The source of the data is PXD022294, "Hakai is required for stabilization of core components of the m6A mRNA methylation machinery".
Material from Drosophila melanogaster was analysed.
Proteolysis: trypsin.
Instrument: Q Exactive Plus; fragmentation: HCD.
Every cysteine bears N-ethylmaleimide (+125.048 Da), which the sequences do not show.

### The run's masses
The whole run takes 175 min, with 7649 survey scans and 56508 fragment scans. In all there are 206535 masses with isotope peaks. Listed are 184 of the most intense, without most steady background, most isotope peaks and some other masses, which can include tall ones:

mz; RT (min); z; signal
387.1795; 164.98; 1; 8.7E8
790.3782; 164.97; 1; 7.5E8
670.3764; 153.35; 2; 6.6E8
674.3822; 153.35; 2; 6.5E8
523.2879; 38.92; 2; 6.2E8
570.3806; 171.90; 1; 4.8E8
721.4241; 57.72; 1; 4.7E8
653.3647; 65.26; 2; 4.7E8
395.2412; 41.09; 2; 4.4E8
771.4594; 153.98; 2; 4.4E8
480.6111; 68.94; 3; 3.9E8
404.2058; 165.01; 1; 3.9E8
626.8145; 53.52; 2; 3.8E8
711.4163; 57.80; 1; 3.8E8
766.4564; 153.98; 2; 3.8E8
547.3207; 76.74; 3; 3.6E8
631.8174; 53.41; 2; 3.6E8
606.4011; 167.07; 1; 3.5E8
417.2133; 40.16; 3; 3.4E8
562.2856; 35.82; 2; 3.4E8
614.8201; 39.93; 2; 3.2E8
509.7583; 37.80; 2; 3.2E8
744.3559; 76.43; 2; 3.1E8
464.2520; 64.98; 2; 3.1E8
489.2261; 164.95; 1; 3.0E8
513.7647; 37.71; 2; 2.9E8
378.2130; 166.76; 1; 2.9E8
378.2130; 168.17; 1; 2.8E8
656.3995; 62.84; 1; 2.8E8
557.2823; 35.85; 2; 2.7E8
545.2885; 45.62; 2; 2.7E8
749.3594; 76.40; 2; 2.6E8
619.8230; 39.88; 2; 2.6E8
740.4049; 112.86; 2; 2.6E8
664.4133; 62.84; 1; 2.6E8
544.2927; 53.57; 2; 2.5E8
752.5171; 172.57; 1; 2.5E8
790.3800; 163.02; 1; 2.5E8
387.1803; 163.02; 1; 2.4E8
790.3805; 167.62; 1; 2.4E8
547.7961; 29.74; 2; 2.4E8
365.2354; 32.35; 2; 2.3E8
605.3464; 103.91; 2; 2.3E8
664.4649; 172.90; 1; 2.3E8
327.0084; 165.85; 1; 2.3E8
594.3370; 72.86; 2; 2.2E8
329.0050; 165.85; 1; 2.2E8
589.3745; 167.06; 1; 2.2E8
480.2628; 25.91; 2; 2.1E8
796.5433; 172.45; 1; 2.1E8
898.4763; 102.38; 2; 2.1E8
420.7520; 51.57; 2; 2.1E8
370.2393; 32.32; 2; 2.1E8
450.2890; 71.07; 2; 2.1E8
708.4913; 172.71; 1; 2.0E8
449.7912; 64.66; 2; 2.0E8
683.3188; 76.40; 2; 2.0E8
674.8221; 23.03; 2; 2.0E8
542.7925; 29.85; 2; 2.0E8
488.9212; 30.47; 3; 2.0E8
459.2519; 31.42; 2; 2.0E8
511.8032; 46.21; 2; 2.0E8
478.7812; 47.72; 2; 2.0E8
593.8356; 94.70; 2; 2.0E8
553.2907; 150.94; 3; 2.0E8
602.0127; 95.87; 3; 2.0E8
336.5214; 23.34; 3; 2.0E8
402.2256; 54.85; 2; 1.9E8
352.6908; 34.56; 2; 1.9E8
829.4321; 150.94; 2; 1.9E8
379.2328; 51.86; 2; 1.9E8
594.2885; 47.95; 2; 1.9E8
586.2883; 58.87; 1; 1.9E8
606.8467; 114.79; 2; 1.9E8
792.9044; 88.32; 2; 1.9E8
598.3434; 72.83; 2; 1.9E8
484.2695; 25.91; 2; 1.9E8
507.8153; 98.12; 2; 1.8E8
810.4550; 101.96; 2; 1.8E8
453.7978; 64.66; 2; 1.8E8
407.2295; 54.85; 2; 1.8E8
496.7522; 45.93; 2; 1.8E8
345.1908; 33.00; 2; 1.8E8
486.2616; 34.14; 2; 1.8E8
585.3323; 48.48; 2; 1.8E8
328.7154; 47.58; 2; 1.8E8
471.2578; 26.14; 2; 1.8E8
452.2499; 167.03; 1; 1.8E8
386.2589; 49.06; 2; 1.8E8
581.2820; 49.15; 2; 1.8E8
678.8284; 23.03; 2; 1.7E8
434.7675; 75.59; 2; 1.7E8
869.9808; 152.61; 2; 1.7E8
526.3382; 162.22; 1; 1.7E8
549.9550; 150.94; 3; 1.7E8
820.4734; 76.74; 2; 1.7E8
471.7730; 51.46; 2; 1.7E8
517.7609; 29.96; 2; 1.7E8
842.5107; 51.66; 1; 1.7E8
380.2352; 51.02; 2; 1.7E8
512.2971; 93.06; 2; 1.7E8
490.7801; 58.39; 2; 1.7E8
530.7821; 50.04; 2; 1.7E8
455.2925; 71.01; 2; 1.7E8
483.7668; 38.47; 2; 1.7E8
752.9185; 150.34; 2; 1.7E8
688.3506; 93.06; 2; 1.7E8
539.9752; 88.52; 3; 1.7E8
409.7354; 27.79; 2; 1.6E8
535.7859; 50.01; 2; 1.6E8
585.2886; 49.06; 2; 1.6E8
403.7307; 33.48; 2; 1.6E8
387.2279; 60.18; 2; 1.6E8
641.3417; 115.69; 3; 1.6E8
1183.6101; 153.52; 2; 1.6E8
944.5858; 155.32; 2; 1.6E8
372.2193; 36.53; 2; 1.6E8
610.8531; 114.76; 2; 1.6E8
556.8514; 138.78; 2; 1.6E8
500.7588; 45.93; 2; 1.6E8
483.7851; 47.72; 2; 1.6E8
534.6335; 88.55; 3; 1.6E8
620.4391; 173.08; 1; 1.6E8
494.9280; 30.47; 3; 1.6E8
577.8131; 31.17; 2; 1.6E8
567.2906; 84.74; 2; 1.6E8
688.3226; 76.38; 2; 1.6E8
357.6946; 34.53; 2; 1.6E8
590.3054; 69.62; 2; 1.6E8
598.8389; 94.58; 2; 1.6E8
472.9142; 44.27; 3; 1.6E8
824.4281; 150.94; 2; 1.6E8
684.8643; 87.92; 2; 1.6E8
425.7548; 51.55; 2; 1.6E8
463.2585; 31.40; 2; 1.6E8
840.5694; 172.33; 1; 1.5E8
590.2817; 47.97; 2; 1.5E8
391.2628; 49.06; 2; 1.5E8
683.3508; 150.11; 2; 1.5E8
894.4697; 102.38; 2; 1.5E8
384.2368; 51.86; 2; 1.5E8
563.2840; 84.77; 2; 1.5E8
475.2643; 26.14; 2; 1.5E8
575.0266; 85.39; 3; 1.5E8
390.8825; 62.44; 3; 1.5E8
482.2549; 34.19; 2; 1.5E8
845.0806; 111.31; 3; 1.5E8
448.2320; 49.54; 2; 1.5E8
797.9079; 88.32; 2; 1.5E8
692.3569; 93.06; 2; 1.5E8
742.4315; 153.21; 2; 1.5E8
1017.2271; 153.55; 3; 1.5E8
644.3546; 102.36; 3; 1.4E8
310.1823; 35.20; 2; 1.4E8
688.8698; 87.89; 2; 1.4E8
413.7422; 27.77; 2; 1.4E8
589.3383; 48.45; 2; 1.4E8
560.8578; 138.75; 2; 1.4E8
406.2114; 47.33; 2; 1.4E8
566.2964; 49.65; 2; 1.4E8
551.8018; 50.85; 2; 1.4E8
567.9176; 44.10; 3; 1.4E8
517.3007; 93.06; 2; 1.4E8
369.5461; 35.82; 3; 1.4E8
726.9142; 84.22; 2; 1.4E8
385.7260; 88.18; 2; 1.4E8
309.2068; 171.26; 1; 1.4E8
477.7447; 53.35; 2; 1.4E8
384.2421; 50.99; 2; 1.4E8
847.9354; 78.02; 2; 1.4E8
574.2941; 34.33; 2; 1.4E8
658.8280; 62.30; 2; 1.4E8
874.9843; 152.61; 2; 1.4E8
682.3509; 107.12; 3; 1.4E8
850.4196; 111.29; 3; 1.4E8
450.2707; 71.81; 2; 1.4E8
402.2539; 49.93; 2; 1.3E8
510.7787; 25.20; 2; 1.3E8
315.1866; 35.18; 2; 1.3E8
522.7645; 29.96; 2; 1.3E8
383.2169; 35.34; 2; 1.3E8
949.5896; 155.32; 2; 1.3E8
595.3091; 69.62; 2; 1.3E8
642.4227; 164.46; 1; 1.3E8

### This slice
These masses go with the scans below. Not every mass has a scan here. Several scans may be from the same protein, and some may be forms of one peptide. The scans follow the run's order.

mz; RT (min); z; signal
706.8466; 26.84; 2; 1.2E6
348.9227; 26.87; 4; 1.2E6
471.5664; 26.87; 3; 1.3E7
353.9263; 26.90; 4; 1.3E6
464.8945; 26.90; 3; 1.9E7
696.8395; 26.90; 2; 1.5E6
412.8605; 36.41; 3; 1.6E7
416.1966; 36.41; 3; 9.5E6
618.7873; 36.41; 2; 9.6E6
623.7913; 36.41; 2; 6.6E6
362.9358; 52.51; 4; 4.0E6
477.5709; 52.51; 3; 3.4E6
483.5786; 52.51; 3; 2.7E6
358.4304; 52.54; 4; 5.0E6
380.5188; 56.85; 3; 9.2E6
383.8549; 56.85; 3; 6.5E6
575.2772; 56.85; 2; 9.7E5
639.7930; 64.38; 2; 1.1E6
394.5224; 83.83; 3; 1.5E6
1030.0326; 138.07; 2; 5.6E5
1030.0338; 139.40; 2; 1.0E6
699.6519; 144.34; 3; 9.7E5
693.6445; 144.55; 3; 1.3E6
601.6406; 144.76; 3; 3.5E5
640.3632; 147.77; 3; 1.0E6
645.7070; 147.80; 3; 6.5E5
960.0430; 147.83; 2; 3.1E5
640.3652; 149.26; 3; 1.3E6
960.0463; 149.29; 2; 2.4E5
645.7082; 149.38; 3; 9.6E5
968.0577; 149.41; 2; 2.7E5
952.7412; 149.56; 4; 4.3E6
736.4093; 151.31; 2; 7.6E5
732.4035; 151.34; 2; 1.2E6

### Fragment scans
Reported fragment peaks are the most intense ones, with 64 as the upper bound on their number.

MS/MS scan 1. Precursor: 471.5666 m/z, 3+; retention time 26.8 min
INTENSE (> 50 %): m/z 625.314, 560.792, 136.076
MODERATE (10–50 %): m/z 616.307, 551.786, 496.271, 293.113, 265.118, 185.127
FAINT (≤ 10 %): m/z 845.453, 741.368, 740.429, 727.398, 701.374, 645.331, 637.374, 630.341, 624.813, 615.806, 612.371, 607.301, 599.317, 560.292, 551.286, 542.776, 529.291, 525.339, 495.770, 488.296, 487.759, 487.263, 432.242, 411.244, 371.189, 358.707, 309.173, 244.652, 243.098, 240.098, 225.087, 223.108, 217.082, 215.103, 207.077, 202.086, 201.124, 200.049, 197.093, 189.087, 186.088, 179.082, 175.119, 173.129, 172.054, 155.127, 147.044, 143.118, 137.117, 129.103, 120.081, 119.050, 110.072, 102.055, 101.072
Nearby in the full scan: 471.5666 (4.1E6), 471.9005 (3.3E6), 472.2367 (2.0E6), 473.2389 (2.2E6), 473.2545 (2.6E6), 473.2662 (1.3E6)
First choice: YEEQFVEHR(+10.01)R(+10.01) (0.99)
Peak assignments:
  101.072 immonium Q
  102.055 immonium E
  110.072 immonium H
  120.081 immonium F
  136.076 immonium Y
  185.127 y1
  244.652 y3^2
  265.118 a2
  293.113 b2
  309.173 y4^2
  358.707 y5^2
  432.242 y6^2
  487.263 y7-H2O^2
  487.759 y7-NH3^2
  488.296 y3
  496.271 y7^2
  551.786 y8-H2O^2
  560.792 y8^2
  616.307 y9-H2O^2
  625.314 y9^2

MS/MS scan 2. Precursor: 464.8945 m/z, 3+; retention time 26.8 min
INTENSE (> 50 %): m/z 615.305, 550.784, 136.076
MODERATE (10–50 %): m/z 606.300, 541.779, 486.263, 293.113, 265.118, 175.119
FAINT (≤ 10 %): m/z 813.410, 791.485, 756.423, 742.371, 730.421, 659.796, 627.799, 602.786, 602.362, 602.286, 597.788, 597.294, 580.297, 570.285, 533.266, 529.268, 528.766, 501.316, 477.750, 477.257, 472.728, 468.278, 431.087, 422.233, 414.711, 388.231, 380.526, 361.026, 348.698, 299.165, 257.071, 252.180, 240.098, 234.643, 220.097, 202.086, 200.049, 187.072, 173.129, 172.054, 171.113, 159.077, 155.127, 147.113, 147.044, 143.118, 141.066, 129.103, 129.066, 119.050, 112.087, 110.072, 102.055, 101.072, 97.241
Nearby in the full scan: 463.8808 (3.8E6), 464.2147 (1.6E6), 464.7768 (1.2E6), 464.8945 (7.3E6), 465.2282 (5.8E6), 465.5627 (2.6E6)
Relative to scan 1, the neutral mass is about 20.02 Da lighter. Shared peaks include that scan's b2. Shifted by that mass, divided by the ion's charge: scan 1's y3 to 468.278, y3^2 to 234.643, y4^2 to 299.165, y5^2 to 348.698, y6^2 to 422.233.
First choice: YEEQFVEHRR (0.99)
Peak assignments:
  101.072 immonium Q
  102.055 immonium E
  110.072 immonium H
  112.087 immonium R-NH3
  136.076 immonium Y
  175.119 y1
  234.643 y3^2
  265.118 a2
  293.113 b2
  299.165 y4^2
  348.698 y5^2
  422.233 y6^2
  468.278 y3
  477.257 y7-H2O^2
  477.750 y7-NH3^2
  486.263 y7^2
  541.779 y8-H2O^2
  550.784 y8^2
  580.297 y4-NH3
  606.300 y9-H2O^2
  615.305 y9^2

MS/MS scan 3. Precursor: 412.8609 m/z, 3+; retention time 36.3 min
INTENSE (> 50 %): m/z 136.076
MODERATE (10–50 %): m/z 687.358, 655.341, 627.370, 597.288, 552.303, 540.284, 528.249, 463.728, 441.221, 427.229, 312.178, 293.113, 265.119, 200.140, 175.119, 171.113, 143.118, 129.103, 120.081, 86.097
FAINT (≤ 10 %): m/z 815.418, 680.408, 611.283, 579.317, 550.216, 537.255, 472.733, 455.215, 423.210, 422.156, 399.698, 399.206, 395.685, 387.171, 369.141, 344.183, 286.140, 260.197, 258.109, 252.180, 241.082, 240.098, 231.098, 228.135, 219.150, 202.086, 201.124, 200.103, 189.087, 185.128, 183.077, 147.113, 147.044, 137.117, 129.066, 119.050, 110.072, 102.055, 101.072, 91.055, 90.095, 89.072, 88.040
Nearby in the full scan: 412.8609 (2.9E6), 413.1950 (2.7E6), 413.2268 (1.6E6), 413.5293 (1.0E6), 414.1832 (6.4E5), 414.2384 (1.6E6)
Relative to scan 2, the neutral mass is about 156.10 Da lighter. Recurring here: scan 2's b2 and y1. Moved by the same mass, divided by the ion's charge: scan 2's y3 to 312.178 (y2 here), y6^2 to 344.183 (y5^2 here), y8^2 to 472.733 (y7^2 here), y9^2 to 537.255 (y8^2 here).
First choice: YEEQFVEHR (0.99)
Peak assignments:
  101.072 immonium Q
  102.055 immonium E
  110.072 immonium H
  120.081 immonium F
  136.076 immonium Y
  175.119 y1
  240.098 EQ-H2O internal
  258.109 EQ internal
  265.119 a2
  293.113 b2
  312.178 y2
  344.183 y5^2
  399.206 y6-H2O^2
  399.698 y6-NH3^2
  422.156 b3
  423.210 y3-H2O
  441.221 y3
  463.728 y7-H2O^2
  472.733 y7^2
  528.249 y8-H2O^2
  537.255 y8^2
  540.284 y4
  550.216 b4
  687.358 y5
  815.418 y6

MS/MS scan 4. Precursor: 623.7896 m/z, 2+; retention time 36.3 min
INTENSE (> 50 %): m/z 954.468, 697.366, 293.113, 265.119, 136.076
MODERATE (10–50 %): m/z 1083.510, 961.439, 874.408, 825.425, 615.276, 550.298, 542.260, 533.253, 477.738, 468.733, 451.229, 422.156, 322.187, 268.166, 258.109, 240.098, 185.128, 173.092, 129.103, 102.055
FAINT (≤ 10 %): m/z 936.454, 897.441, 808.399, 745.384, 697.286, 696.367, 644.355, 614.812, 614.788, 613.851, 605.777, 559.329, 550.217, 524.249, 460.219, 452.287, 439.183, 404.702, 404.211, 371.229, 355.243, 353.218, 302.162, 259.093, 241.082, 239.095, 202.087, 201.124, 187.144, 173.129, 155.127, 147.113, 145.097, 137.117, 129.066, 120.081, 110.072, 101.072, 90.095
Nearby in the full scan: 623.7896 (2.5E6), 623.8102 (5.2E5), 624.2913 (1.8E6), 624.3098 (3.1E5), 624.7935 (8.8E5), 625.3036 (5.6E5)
Relative to scan 3, this peptide measures about 10.00 Da heavier. Recurring here: scan 3's b2, b3 and b4. Shifted by that mass: scan 3's y1 to 185.128, y2 to 322.187, y3 to 451.229, y4 to 550.298, y5 to 697.366.
First choice: YEEQFVEHR(+10.01) (0.99)
Peak assignments:
  101.072 immonium Q
  102.055 immonium E
  110.072 immonium H
  120.081 immonium F
  136.076 immonium Y
  185.128 y1
  240.098 EQ-H2O internal
  241.082 EE-H2O internal
  258.109 EQ internal
  259.093 EE internal
  265.119 a2
  293.113 b2
  322.187 y2
  404.211 y6-H2O^2
  404.702 y6-NH3^2
  422.156 b3
  451.229 y3
  468.733 y7-H2O^2
  477.738 y7^2
  533.253 y8-H2O^2
  542.260 y8^2
  550.217 b4
  550.298 y4
  614.788 parent-H2O^2
  615.276 parent-NH3^2
  697.286 b5
  697.366 y5
  808.399 y6-NH3
  825.425 y6
  936.454 y7-H2O
  954.468 y7
  1083.510 y8

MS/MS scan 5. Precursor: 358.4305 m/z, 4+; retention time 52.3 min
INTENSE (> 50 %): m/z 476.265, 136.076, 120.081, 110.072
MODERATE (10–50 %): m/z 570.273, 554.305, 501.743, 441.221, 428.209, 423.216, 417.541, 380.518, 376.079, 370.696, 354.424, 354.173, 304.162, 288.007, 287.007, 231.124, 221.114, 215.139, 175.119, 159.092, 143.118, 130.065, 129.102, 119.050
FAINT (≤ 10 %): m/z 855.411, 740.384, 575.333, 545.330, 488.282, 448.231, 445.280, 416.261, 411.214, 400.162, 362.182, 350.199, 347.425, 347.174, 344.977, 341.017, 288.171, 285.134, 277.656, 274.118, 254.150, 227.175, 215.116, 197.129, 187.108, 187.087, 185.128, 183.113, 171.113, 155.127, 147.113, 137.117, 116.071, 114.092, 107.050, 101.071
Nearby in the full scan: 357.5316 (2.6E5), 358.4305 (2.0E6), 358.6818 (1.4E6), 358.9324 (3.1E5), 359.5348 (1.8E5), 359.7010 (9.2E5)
First choice: YKHFDWLHER (0.99)
Peak assignments:
  110.072 immonium H
  120.081 immonium F
  136.076 immonium Y
  159.092 immonium W
  175.119 y1
  215.116 b3^2
  221.114 y3^2
  277.656 y4^2
  285.134 HF internal
  304.162 y2
  354.173 parent-NH3^4
  354.424 parent-NH3^4 iso1
  362.182 y5-NH3^2
  370.696 y5^2
  380.518 y8^3
  400.162 HFD internal
  411.214 b3-H2O
  423.216 y9^3
  428.209 y6^2
  441.221 y3
  501.743 y7^2
  554.305 y4
  570.273 y8^2
  740.384 y5
  855.411 y6

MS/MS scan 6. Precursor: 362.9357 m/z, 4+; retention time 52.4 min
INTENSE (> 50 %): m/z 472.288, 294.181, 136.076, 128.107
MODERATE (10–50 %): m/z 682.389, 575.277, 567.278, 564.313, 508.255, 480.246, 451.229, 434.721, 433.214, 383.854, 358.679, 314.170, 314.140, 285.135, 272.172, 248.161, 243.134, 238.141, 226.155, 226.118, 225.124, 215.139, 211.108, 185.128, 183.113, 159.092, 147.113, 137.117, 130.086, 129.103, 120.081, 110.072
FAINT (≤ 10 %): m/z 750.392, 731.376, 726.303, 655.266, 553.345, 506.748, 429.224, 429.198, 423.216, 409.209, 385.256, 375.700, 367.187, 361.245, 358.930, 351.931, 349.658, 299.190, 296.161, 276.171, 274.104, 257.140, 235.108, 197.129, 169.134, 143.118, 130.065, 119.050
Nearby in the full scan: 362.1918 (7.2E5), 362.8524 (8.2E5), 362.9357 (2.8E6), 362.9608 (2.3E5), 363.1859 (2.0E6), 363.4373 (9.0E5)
First choice: YK(+8.01)HFDWLHER(+10.01) (0.99)
Peak assignments:
  110.072 immonium H
  120.081 immonium F
  136.076 immonium Y
  159.092 immonium W
  185.128 y1
  226.118 y3^2
  296.161 y2-H2O
  314.170 y2
  358.679 parent-NH3^4
  358.930 parent-NH3^4 iso1
  367.187 y5-NH3^2
  375.700 y5^2
  383.854 y8^3
  429.224 y9^3
  433.214 y6^2
  451.229 y3
  506.748 y7^2
  564.313 y4
  567.278 b4-NH3
  575.277 y8^2
  750.392 y5

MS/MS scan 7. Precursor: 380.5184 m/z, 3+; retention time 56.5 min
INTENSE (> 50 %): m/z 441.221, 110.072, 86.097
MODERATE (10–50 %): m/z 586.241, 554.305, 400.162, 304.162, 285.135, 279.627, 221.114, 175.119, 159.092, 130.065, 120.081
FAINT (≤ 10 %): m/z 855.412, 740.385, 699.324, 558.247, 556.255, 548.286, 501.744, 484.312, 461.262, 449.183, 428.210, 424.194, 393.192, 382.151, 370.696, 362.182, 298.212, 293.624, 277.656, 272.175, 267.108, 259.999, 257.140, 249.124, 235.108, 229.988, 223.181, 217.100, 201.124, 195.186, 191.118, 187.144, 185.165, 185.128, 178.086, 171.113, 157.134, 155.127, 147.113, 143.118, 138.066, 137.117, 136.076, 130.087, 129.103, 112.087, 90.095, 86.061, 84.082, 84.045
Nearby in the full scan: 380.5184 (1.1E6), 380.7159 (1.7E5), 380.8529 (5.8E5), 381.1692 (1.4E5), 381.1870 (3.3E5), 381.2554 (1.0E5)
Relative to scan 5, this peptide measures about 291.16 Da lighter. Shared peaks include scan 5's y3^2, y4, y4^2, y5, y5^2, y6, y6^2 and y7^2.
First choice: HFDWLHER (0.99)
Peak assignments:
  84.045 immonium E-H2O
  86.097 immonium L/I
  110.072 immonium H
  112.087 immonium R-NH3
  120.081 immonium F
  159.092 immonium W
  175.119 y1
  221.114 y3^2
  257.140 a2
  267.108 HE internal
  277.656 y4^2
  285.135 b2
  293.624 b4^2
  304.162 y2
  362.182 y5-NH3^2
  370.696 y5^2
  382.151 b3-H2O
  400.162 b3
  424.194 y3-NH3
  428.210 y6^2
  441.221 y3
  449.183 FDW internal
  501.744 y7^2
  554.305 y4
  558.247 a4
  586.241 b4
  699.324 b5
  740.385 y5
  855.412 y6

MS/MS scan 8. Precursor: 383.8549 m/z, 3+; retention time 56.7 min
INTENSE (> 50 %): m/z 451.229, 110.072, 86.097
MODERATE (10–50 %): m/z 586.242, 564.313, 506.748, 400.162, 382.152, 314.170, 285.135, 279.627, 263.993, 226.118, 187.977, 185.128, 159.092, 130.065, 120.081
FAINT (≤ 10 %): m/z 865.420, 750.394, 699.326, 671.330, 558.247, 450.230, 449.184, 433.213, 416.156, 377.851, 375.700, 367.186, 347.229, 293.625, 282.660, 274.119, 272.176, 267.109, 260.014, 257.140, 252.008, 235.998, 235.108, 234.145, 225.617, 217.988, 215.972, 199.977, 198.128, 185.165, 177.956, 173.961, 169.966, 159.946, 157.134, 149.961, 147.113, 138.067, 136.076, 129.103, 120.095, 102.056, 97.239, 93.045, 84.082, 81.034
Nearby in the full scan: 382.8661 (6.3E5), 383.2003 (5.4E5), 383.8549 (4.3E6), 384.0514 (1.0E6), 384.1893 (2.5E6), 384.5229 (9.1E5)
Against scan 7, the neutral mass is about 10.01 Da heavier. The peaks in common include scan 7's b2, b3, b4, b4^2 and b5. Shifted by that mass, divided by the ion's charge: that scan's y1 to 185.128, y2 to 314.170, y3 to 451.229, y3^2 to 226.118, y4 to 564.313.
First choice: HFDWLHER(+10.01) (0.99)
Peak assignments:
  86.097 immonium L/I
  102.056 immonium E
  110.072 immonium H
  120.081 immonium F
  159.092 immonium W
  185.128 y1
  226.118 y3^2
  257.140 a2
  267.109 HE internal
  282.660 y4^2
  285.135 b2
  293.625 b4^2
  314.170 y2
  367.186 y5-NH3^2
  375.700 y5^2
  377.851 parent-H2O^3
  382.152 b3-H2O
  400.162 b3
  433.213 y6^2
  449.184 FDW internal
  451.229 y3
  506.748 y7^2
  558.247 a4
  564.313 y4
  586.242 b4
  671.330 a5
  699.326 b5
  750.394 y5
  865.420 y6

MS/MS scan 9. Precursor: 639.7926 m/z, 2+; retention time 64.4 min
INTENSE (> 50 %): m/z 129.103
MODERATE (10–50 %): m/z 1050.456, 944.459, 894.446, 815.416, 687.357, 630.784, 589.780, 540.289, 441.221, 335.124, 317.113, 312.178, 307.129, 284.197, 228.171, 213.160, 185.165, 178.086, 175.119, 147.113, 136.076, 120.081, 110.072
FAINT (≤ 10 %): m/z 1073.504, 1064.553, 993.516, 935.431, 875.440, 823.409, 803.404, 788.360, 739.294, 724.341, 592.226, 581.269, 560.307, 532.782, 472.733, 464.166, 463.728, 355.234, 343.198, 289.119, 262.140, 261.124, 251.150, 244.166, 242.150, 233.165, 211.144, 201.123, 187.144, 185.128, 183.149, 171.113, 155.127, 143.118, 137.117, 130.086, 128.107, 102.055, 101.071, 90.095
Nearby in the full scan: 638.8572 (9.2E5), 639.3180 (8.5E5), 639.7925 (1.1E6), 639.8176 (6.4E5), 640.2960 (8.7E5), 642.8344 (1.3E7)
Relative to scan 3, the neutral mass is about 42.01 Da heavier. Recurring here: that scan's y1, y2, y3, y4, y5, y6 and y7^2. Moved by the same mass: that scan's b2 to 335.124, b3 to 464.166, b4 to 592.226.
First choice: (+42.01)-YEEQFVEHR (0.85)
Peak assignments:
  101.071 immonium Q
  102.055 immonium E
  110.072 immonium H
  120.081 immonium F
  136.076 immonium Y
  175.119 y1
  178.086 a1
  307.129 a2
  312.178 y2
  317.113 b2-H2O
  335.124 b2
  441.221 y3
  463.728 y7-H2O^2
  464.166 b3
  472.733 y7^2
  540.289 y4
  592.226 b4
  630.784 parent-H2O^2
  687.357 y5
  739.294 b5
  815.416 y6
  944.459 y7
  1073.504 y8

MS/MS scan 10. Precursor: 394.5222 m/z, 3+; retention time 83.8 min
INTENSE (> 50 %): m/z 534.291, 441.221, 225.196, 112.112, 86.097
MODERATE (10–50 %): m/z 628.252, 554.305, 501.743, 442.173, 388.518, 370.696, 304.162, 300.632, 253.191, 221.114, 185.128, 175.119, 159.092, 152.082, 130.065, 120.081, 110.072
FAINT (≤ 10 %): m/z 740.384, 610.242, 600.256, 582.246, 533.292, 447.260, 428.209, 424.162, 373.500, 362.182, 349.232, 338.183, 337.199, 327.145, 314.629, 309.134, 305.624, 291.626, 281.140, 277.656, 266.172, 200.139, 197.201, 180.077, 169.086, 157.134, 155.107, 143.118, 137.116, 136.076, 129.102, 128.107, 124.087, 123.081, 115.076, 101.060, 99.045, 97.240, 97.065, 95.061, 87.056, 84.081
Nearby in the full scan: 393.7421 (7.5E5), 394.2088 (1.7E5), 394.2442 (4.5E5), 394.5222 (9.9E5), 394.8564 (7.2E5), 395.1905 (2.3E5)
Compared with scan 7, the neutral mass is about 42.01 Da heavier. Recurring here: scan 7's y3, y3^2, y4, y4^2, y5, y5^2, y6^2 and y7^2. Moved by the same mass, divided by the ion's charge: scan 7's b2 to 327.145, b3 to 442.173, b4 to 628.252, b4^2 to 314.629.
First choice: (+42.01)-HFDWLHER (0.90)
Peak assignments:
  86.097 immonium L/I
  110.072 immonium H
  120.081 immonium F
  152.082 a1
  159.092 immonium W
  175.119 y1
  180.077 b1
  221.114 y3^2
  277.656 y4^2
  304.162 y2
  305.624 b4-H2O^2
  309.134 b2-H2O
  314.629 b4^2
  327.145 b2
  362.182 y5-NH3^2
  370.696 y5^2
  388.518 parent-H2O^3
  424.162 b3-H2O
  428.209 y6^2
  441.221 y3
  442.173 b3
  501.743 y7^2
  554.305 y4
  600.256 a4
  610.242 b4-H2O
  628.252 b4
  740.384 y5

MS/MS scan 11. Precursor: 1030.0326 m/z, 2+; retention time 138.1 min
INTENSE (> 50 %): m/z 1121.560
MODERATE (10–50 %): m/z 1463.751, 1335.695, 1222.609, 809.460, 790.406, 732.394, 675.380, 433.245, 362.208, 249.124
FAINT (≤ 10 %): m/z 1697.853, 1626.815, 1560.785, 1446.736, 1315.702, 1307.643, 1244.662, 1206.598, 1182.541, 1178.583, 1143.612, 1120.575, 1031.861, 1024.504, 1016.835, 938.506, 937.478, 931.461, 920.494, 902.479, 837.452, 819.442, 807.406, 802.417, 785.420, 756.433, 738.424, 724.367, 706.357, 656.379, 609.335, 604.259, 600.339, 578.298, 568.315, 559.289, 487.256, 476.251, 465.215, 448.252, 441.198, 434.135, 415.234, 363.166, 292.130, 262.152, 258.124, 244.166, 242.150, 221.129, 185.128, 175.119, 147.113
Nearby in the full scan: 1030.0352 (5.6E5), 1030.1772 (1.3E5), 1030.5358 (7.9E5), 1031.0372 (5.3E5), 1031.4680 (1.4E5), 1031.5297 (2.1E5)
First choice: TFIAYQLTPSFN(+0.98)NISVSR (0.98)
Peak assignments:
  175.119 y1
  185.128 IA internal
  221.129 a2
  242.150 QL internal
  249.124 b2
  262.152 y2
  292.130 YQ internal
  362.208 b3
  363.166 AYQ internal
  415.234 b4-H2O
  433.245 b4
  448.252 y4
  476.251 IAYQ internal
  578.298 b5-H2O
  675.380 y6
  706.357 b6-H2O
  724.367 b6
  790.406 y7
  809.460 a7
  819.442 b7-H2O
  837.452 b7
  920.494 b8-H2O
  937.478 y8
  938.506 b8
  1024.504 y9
  1121.560 y10
  1222.609 y11
  1335.695 y12
  1446.736 y13-NH3
  1463.751 y13
  1626.815 y14
  1697.853 y15

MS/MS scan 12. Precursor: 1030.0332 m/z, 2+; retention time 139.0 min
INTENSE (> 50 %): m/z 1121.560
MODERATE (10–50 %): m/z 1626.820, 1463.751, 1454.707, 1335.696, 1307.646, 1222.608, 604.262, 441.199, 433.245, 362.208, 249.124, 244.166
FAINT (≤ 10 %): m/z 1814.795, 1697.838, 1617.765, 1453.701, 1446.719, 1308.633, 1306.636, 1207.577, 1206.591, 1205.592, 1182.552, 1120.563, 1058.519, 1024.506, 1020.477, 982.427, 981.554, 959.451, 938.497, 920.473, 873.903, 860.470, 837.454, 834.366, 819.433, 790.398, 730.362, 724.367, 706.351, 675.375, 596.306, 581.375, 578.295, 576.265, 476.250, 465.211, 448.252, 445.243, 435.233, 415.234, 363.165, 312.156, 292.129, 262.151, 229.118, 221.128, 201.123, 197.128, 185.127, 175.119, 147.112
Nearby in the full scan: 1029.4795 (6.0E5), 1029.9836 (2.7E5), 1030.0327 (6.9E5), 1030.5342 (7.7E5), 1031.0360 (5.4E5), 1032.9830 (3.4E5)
Same precursor as scan 11. The peaks in common include scan 11's y6, y9, y10, y11, y12, y13, y14 and y15.
First choice: TFIAYQLTPSFN(+0.98)NISVSR (0.95)
Peak assignments:
  175.119 y1
  185.127 IA internal
  201.123 IS internal
  221.128 a2
  249.124 b2
  262.151 y2
  292.129 YQ internal
  362.208 b3
  363.165 AYQ internal
  415.234 b4-H2O
  433.245 b4
  448.252 y4
  476.250 IAYQ internal
  578.295 b5-H2O
  596.306 b5
  675.375 y6
  706.351 b6-H2O
  724.367 b6
  819.433 b7-H2O
  837.454 b7
  938.497 b8
  1024.506 y9
  1121.560 y10
  1205.592 y11-NH3
  1206.591 y11-NH3 iso1
  1222.608 y11
  1335.696 y12
  1446.719 y13-NH3
  1463.751 y13
  1626.820 y14
  1697.838 y15

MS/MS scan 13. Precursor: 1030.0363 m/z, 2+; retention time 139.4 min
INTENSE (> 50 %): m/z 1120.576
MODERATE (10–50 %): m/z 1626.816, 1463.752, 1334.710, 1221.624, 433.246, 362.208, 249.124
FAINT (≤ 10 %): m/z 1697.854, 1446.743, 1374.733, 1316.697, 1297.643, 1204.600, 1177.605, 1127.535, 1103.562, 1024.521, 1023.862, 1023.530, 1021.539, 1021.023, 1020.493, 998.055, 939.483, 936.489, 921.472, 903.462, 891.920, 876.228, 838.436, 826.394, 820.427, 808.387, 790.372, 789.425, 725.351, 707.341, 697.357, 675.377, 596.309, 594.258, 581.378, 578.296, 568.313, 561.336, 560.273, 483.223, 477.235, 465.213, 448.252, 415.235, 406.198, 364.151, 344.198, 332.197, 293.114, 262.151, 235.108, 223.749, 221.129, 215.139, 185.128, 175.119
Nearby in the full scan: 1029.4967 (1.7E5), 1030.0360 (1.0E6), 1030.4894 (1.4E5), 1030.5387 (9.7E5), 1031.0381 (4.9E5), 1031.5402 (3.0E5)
The same precursor as scan 12 and at about the same time. A modification may sit on another residue here, which would move the fragments between the two sites. Recurring here: scan 12's b5, y1, y2, y4, y6, y13, y14 and y15.
First choice: TFIAYQ(+0.98)LTPSFNNISVSR (0.99)
Peak assignments:
  175.119 y1
  185.128 IA internal
  215.139 LT internal
  221.129 a2
  235.108 AY internal
  249.124 b2
  262.151 y2
  293.114 YQ(+0.98) internal
  332.197 FIA internal
  344.198 b3-H2O
  362.208 b3
  364.151 AYQ(+0.98) internal
  406.198 YQ(+0.98)L internal
  415.235 b4-H2O
  433.246 b4
  448.252 y4
  477.235 IAYQ(+0.98) internal
  561.336 y5
  568.313 a5
  578.296 b5-H2O
  596.309 b5
  675.377 y6
  697.357 a6
  707.341 b6-H2O
  725.351 b6
  789.425 y7
  820.427 b7-H2O
  838.436 b7
  921.472 b8-H2O
  936.489 y8
  939.483 b8
  1021.023 parent-H2O^2
  1023.530 y9
  1120.576 y10
  1204.600 y11-NH3
  1221.624 y11
  1316.697 y12-H2O
  1334.710 y12
  1463.752 y13
  1626.816 y14
  1697.854 y15

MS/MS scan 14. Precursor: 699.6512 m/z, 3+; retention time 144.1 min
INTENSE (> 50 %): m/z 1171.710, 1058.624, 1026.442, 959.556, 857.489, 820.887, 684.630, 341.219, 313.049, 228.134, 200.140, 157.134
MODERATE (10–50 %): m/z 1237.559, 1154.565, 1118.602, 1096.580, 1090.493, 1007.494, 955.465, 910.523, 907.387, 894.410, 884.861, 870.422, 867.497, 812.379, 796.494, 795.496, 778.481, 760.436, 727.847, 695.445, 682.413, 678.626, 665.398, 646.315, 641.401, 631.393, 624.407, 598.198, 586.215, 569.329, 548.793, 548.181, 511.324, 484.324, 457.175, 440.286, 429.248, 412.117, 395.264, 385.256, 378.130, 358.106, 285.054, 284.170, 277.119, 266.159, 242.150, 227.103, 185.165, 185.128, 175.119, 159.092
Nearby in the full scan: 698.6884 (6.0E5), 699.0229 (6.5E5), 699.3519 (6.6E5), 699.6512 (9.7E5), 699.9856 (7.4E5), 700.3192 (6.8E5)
First choice: CEVWYHFLTCR(+10.01)DEK(+8.01) (0.99)
Peak assignments:
  159.092 immonium W
  266.159 y2-H2O
  284.170 y2
  358.106 b2
  457.175 b3
  646.315 y9^2
  727.847 y10^2
  812.379 y11-NH3^2
  820.887 y11^2
  870.422 y12^2
  894.410 y6
  907.387 b12^2
  1007.494 y7
  1154.565 y8

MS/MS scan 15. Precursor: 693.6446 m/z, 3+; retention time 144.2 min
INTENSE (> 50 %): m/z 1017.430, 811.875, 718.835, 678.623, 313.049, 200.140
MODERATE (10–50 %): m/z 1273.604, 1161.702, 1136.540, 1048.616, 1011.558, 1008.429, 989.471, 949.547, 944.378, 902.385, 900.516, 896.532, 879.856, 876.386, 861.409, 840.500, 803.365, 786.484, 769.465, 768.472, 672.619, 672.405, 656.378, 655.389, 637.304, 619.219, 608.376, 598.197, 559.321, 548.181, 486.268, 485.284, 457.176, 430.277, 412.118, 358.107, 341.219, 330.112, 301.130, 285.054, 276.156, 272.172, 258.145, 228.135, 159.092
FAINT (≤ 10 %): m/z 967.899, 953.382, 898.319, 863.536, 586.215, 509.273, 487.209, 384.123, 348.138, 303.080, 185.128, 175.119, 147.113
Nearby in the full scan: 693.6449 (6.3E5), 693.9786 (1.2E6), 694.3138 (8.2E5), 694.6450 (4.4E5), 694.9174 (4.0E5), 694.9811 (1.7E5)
Relative to scan 14, this peptide measures about 18.02 Da lighter. Shared peaks include scan 14's b2 and b3. Shifted by that mass, divided by the ion's charge: that scan's y6 to 876.386, y7 to 989.471, y8 to 1136.540, y9^2 to 637.304, y10^2 to 718.835.
First choice: CEVWYHFLTCRDEK (0.99)
Peak assignments:
  147.113 y1
  159.092 immonium W
  258.145 y2-H2O
  276.156 y2
  330.112 a2
  358.107 b2
  457.176 b3
  487.209 WYH internal
  637.304 y9^2
  718.835 y10^2
  803.365 y11-NH3^2
  811.875 y11^2
  861.409 y12^2
  876.386 y6
  902.385 b12^2
  989.471 y7
  1136.540 y8
  1273.604 y9

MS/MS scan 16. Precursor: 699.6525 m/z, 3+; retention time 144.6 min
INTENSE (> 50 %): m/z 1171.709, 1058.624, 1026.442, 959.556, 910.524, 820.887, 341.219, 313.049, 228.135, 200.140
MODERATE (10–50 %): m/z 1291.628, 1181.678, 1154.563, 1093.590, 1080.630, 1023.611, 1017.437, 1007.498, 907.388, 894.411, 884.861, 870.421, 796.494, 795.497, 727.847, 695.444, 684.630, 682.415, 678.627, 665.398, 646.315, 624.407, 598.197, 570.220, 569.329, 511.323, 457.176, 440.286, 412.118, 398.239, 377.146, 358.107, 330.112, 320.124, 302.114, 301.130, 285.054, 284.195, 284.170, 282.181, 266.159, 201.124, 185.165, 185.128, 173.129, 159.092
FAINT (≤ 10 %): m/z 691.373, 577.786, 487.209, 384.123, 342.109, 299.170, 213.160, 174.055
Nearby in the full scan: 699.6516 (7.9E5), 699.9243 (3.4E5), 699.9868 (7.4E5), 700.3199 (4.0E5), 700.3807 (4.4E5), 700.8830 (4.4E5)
The same precursor as scan 14 and at about the same time. Shared peaks include that scan's y2, y6, y7, y8, y9^2, y10^2, y11^2 and y12^2.
First choice: CEVWYHFLTCR(+10.01)DEK(+8.01) (0.99)
Peak assignments:
  159.092 immonium W
  266.159 y2-H2O
  284.170 y2
  330.112 a2
  358.107 b2
  457.176 b3
  487.209 WYH internal
  577.786 y8^2
  646.315 y9^2
  727.847 y10^2
  820.887 y11^2
  870.421 y12^2
  894.411 y6
  907.388 b12^2
  1007.498 y7
  1154.563 y8
  1291.628 y9

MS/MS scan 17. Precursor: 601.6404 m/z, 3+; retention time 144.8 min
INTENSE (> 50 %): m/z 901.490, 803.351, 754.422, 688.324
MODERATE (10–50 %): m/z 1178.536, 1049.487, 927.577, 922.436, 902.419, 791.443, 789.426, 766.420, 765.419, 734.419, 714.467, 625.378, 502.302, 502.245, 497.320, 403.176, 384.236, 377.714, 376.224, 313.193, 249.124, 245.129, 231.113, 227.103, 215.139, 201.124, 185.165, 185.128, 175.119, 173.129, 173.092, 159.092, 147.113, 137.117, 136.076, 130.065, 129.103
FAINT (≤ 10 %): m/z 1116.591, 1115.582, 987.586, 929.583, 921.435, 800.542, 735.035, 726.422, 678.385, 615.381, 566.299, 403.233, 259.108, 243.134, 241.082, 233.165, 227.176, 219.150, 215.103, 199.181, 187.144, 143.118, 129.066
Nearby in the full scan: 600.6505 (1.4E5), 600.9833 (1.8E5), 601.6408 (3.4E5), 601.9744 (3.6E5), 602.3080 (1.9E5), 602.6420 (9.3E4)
First choice: RVQLQEFVDWVCR (0.99)
Peak assignments:
  159.092 immonium W
  175.119 y1
  215.103 VD internal
  313.193 b5^2
  377.714 b6^2
  384.236 b3
  403.176 y2
  497.320 b4
  502.245 y3
  625.378 b5
  688.324 y4
  726.422 a6
  754.422 b6
  803.351 y5
  901.490 b7
  902.419 y6
  1049.487 y7
  1115.582 b9
  1116.591 b9 iso1
  1178.536 y8

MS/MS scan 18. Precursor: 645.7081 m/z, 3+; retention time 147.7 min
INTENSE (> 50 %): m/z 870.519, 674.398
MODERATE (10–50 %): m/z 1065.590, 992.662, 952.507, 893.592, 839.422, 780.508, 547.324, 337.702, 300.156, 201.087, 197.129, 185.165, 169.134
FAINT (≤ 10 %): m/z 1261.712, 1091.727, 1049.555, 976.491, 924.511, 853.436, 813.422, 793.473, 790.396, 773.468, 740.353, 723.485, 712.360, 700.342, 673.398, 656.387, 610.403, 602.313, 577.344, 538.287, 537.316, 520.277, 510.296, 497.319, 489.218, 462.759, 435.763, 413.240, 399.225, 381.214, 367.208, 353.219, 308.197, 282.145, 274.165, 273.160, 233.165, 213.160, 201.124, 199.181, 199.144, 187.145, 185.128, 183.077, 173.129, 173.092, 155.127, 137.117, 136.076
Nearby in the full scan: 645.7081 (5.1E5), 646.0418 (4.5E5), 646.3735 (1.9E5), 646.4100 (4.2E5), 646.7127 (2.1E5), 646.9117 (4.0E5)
First choice: LVDK(+8.01)FCLIPVPPLPDK(+8.01) (0.99)
Peak assignments:
  137.117 y1-H2O
  155.127 y1
  169.134 PV-CO internal
  185.165 a2
  197.129 PV internal
  213.160 b2
  308.197 PPL internal
  337.702 y6^2
  367.208 y3
  435.763 y8^2
  489.218 FCL internal
  520.277 PPLPD internal
  577.344 y5
  656.387 y6-H2O
  674.398 y6
  773.468 y7
  839.422 b6
  870.519 y8
  924.511 a7
  952.507 b7
  1065.590 b8
  1261.712 b10

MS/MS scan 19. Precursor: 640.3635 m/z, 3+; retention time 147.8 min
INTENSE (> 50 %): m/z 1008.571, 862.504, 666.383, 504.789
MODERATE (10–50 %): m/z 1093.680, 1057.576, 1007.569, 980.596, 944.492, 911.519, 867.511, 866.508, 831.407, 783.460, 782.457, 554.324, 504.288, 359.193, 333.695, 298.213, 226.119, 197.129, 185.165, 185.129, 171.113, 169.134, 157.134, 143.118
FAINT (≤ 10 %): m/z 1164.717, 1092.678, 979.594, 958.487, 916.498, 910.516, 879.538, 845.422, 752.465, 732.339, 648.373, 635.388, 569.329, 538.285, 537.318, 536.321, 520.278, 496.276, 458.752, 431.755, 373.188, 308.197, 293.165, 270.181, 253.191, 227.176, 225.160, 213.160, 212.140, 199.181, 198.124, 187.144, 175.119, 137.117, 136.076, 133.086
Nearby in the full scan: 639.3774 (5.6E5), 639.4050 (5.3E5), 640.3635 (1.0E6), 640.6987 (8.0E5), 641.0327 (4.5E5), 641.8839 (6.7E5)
First choice: LVDKFCLIPVPPLPDK (0.90)
Peak assignments:
  185.165 a2
  213.160 b2
  308.197 PPL internal
  333.695 y6^2
  359.193 y3
  431.755 y8^2
  520.278 PPLPD internal
  569.329 y5
  648.373 y6-H2O
  666.383 y6
  831.407 b6
  862.504 y8
  916.498 a7
  944.492 b7
  1057.576 b8
Probable second peptide in the scan: GIVPQFVTFLR (2+), giving b2 171.113, y1 175.119, b3 270.181, y4 536.321, y5 635.388, y6 782.457, y7 910.516, y8 1007.569

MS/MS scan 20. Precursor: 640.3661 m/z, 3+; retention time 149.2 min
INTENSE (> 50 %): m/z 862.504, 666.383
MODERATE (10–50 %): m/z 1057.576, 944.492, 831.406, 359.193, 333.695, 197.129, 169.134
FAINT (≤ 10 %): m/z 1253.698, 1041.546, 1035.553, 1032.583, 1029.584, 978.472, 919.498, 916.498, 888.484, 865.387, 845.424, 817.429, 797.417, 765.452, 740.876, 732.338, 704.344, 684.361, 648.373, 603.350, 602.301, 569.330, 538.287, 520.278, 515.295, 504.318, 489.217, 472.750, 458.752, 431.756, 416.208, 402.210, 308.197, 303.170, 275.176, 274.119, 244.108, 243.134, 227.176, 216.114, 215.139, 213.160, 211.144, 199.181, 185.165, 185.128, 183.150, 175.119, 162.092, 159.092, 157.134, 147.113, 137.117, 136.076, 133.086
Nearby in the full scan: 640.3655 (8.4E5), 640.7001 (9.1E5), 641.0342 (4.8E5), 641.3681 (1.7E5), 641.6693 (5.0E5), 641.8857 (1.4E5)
The same precursor as scan 19. Recurring here: that scan's b7, b8, y3, y5, y6, y6^2, y8 and y8^2.
First choice: LVDKFCLIPVPPLPDK (0.99)
Peak assignments:
  147.113 y1
  169.134 PV-CO internal
  183.150 IP-CO internal
  185.165 a2
  197.129 PV internal
  199.181 LI-CO internal
  211.144 IP internal
  213.160 b2
  227.176 LI internal
  308.197 PPL internal
  333.695 y6^2
  359.193 y3
  416.208 b6^2
  431.756 y8^2
  472.750 b7^2
  489.217 FCL internal
  504.318 PVPPL internal
  520.278 PPLPD internal
  569.330 y5
  602.301 FCLI internal
  603.350 b5
  648.373 y6-H2O
  666.383 y6
  765.452 y7
  831.406 b6
  862.504 y8
  916.498 a7
  944.492 b7
  1029.584 a8
  1057.576 b8
  1253.698 b10

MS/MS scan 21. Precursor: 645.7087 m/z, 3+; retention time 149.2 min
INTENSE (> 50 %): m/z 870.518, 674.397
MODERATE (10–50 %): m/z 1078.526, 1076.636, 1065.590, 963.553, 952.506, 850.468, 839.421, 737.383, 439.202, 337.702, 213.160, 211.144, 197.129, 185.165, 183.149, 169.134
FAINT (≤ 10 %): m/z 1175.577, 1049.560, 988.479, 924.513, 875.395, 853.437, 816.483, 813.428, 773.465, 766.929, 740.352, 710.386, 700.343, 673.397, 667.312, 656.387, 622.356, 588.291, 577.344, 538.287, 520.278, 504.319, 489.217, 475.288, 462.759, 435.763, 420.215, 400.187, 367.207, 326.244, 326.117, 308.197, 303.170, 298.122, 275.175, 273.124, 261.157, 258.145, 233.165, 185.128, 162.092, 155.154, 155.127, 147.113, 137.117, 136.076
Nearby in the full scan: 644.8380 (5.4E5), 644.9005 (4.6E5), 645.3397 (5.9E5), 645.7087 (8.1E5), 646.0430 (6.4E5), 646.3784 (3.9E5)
The same precursor as scan 18, but 2 min later. The peaks in common include scan 18's y1, y3, y5, y6, y6^2, y7, y8 and y8^2.
First choice: LVDK(+8.01)FCLIPVPPLPDK(+8.01) (0.99)
Peak assignments:
  137.117 y1-H2O
  155.127 y1
  169.134 PV-CO internal
  183.149 IP-CO internal
  185.165 a2
  197.129 PV internal
  211.144 IP internal
  213.160 b2
  308.197 PPL internal
  337.702 y6^2
  367.207 y3
  420.215 b6^2
  435.763 y8^2
  489.217 FCL internal
  504.319 PVPPL internal
  520.278 PPLPD internal
  577.344 y5
  622.356 b10-H2O^2
  656.387 y6-H2O
  674.397 y6
  773.465 y7
  839.421 b6
  870.518 y8
  924.513 a7
  952.506 b7
  1065.590 b8

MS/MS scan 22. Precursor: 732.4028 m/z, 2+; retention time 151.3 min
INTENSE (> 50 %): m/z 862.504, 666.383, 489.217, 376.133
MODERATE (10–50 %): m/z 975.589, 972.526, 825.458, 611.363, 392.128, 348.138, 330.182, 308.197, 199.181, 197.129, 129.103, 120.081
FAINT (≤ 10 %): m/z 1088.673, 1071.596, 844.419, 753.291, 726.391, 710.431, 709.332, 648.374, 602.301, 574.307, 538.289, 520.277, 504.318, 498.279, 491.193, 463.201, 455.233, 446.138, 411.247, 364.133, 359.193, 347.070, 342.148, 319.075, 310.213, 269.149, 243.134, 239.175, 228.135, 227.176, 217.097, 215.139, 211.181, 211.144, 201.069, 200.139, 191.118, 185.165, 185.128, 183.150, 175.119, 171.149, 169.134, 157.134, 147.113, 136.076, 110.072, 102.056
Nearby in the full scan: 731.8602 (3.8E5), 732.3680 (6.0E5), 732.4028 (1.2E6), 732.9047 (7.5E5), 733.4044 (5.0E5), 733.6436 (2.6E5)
Relative to scan 19, the neutral mass is about 455.28 Da lighter. Shared peaks include that scan's y3, y6 and y8. Shifted by that mass: that scan's b6 to 376.133 (b2 here), b7 to 489.217 (b3 here), b8 to 602.301 (b4 here).
First choice: FCLIPVPPLPDK (0.99)
Peak assignments:
  120.081 immonium F
  129.103 y1-H2O
  147.113 y1
  169.134 PV-CO internal
  183.150 IP-CO internal
  197.129 PV internal
  199.181 LI-CO internal
  211.144 IP internal
  227.176 LI internal
  308.197 PPL internal
  310.213 IPV internal
  342.148 CL internal
  348.138 a2
  359.193 y3
  376.133 b2
  455.233 CLI internal
  489.217 b3
  504.318 PVPPL internal
  520.277 PPLPD internal
  574.307 a4
  602.301 b4
  648.374 y6-H2O
  666.383 y6
  862.504 y8
  975.589 y9
  1088.673 y10

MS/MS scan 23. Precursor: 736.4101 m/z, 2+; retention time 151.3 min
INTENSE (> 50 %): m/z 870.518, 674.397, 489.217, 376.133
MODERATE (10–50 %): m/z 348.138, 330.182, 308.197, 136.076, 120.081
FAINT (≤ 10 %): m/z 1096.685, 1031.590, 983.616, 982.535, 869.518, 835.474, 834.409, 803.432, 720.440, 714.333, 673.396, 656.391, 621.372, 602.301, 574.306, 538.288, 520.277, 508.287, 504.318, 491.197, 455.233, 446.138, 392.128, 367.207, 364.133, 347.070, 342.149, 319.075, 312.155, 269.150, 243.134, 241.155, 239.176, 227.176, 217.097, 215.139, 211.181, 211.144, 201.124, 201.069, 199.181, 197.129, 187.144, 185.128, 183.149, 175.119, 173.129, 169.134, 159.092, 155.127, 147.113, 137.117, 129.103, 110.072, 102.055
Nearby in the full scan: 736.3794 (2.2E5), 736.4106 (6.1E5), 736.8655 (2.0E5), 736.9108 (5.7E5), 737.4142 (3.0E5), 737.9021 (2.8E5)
Against scan 22, this peptide measures about 8.01 Da heavier. Shared peaks include that scan's b2, b3 and b4. Shifted by that mass: that scan's y1 to 155.127, y3 to 367.207, y6 to 674.397, y8 to 870.518, y10 to 1096.685.
First choice: FCLIPVPPLPDK(+8.01) (0.99)
Peak assignments:
  120.081 immonium F
  137.117 y1-H2O
  155.127 y1
  169.134 PV-CO internal
  183.149 IP-CO internal
  197.129 PV internal
  199.181 LI-CO internal
  211.144 IP internal
  227.176 LI internal
  308.197 PPL internal
  342.149 CL internal
  348.138 a2
  367.207 y3
  376.133 b2
  455.233 CLI internal
  489.217 b3
  504.318 PVPPL internal
  520.277 PPLPD internal
  574.306 a4
  602.301 b4
  656.391 y6-H2O
  674.397 y6
  870.518 y8
  1096.685 y10

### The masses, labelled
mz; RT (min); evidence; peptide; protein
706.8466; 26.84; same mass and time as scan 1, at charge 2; YEEQFVEHR(+10.01)R(+10.01); SH3PX1
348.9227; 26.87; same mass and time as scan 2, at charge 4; YEEQFVEHRR; SH3PX1
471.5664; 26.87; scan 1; YEEQFVEHR(+10.01)R(+10.01); SH3PX1
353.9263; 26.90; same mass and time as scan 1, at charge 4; YEEQFVEHR(+10.01)R(+10.01); SH3PX1
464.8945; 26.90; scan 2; YEEQFVEHRR; SH3PX1
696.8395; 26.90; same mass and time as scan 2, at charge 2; YEEQFVEHRR; SH3PX1
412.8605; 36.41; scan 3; YEEQFVEHR; SH3PX1
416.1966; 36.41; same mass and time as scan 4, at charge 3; YEEQFVEHR(+10.01); SH3PX1
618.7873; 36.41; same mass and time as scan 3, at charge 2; YEEQFVEHR; SH3PX1
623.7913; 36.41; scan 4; YEEQFVEHR(+10.01); SH3PX1
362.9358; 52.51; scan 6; YK(+8.01)HFDWLHER(+10.01); SH3PX1
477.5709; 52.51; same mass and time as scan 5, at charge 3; YKHFDWLHER; SH3PX1
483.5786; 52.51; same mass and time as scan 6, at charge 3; YK(+8.01)HFDWLHER(+10.01); SH3PX1
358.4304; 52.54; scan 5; YKHFDWLHER; SH3PX1
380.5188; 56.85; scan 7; HFDWLHER; SH3PX1
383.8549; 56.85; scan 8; HFDWLHER(+10.01); SH3PX1
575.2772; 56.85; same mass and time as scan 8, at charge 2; HFDWLHER(+10.01); SH3PX1
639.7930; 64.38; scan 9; (+42.01)-YEEQFVEHR; SH3PX1
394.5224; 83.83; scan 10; (+42.01)-HFDWLHER; SH3PX1
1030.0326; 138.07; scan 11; TFIAYQLTPSFN(+0.98)NISVSR; SH3PX1
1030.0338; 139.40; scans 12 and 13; TFIAYQ(+0.98)LTPSFNNISVSR; SH3PX1
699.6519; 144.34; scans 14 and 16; CEVWYHFLTCR(+10.01)DEK(+8.01); SH3PX1
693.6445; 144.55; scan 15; CEVWYHFLTCRDEK; SH3PX1
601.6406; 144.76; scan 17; RVQLQEFVDWVCR; SH3PX1
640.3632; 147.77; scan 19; LVDKFCLIPVPPLPDK; SH3PX1
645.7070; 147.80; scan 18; LVDK(+8.01)FCLIPVPPLPDK(+8.01); SH3PX1
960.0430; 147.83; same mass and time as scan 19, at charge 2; LVDKFCLIPVPPLPDK; SH3PX1
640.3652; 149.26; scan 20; LVDKFCLIPVPPLPDK; SH3PX1
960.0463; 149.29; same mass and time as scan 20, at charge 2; LVDKFCLIPVPPLPDK; SH3PX1
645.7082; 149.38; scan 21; LVDK(+8.01)FCLIPVPPLPDK(+8.01); SH3PX1
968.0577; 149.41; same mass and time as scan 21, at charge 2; LVDK(+8.01)FCLIPVPPLPDK(+8.01); SH3PX1
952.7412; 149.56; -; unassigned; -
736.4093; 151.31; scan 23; FCLIPVPPLPDK(+8.01); SH3PX1
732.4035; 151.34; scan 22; FCLIPVPPLPDK; SH3PX1

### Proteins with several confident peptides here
- Scans 1, 2, 3, 4, 5, 6, 7, 8, 9, 10, 11, 12, 13, 14, 15, 16, 17, 18, 19, 20, 21, 22 and 23: 9 peptides of Sorting nexin (SH3PX1, Q9NCC3). These scans cover residues 237-254, 256-281, 287-308 and 315-328 of its 565 residues.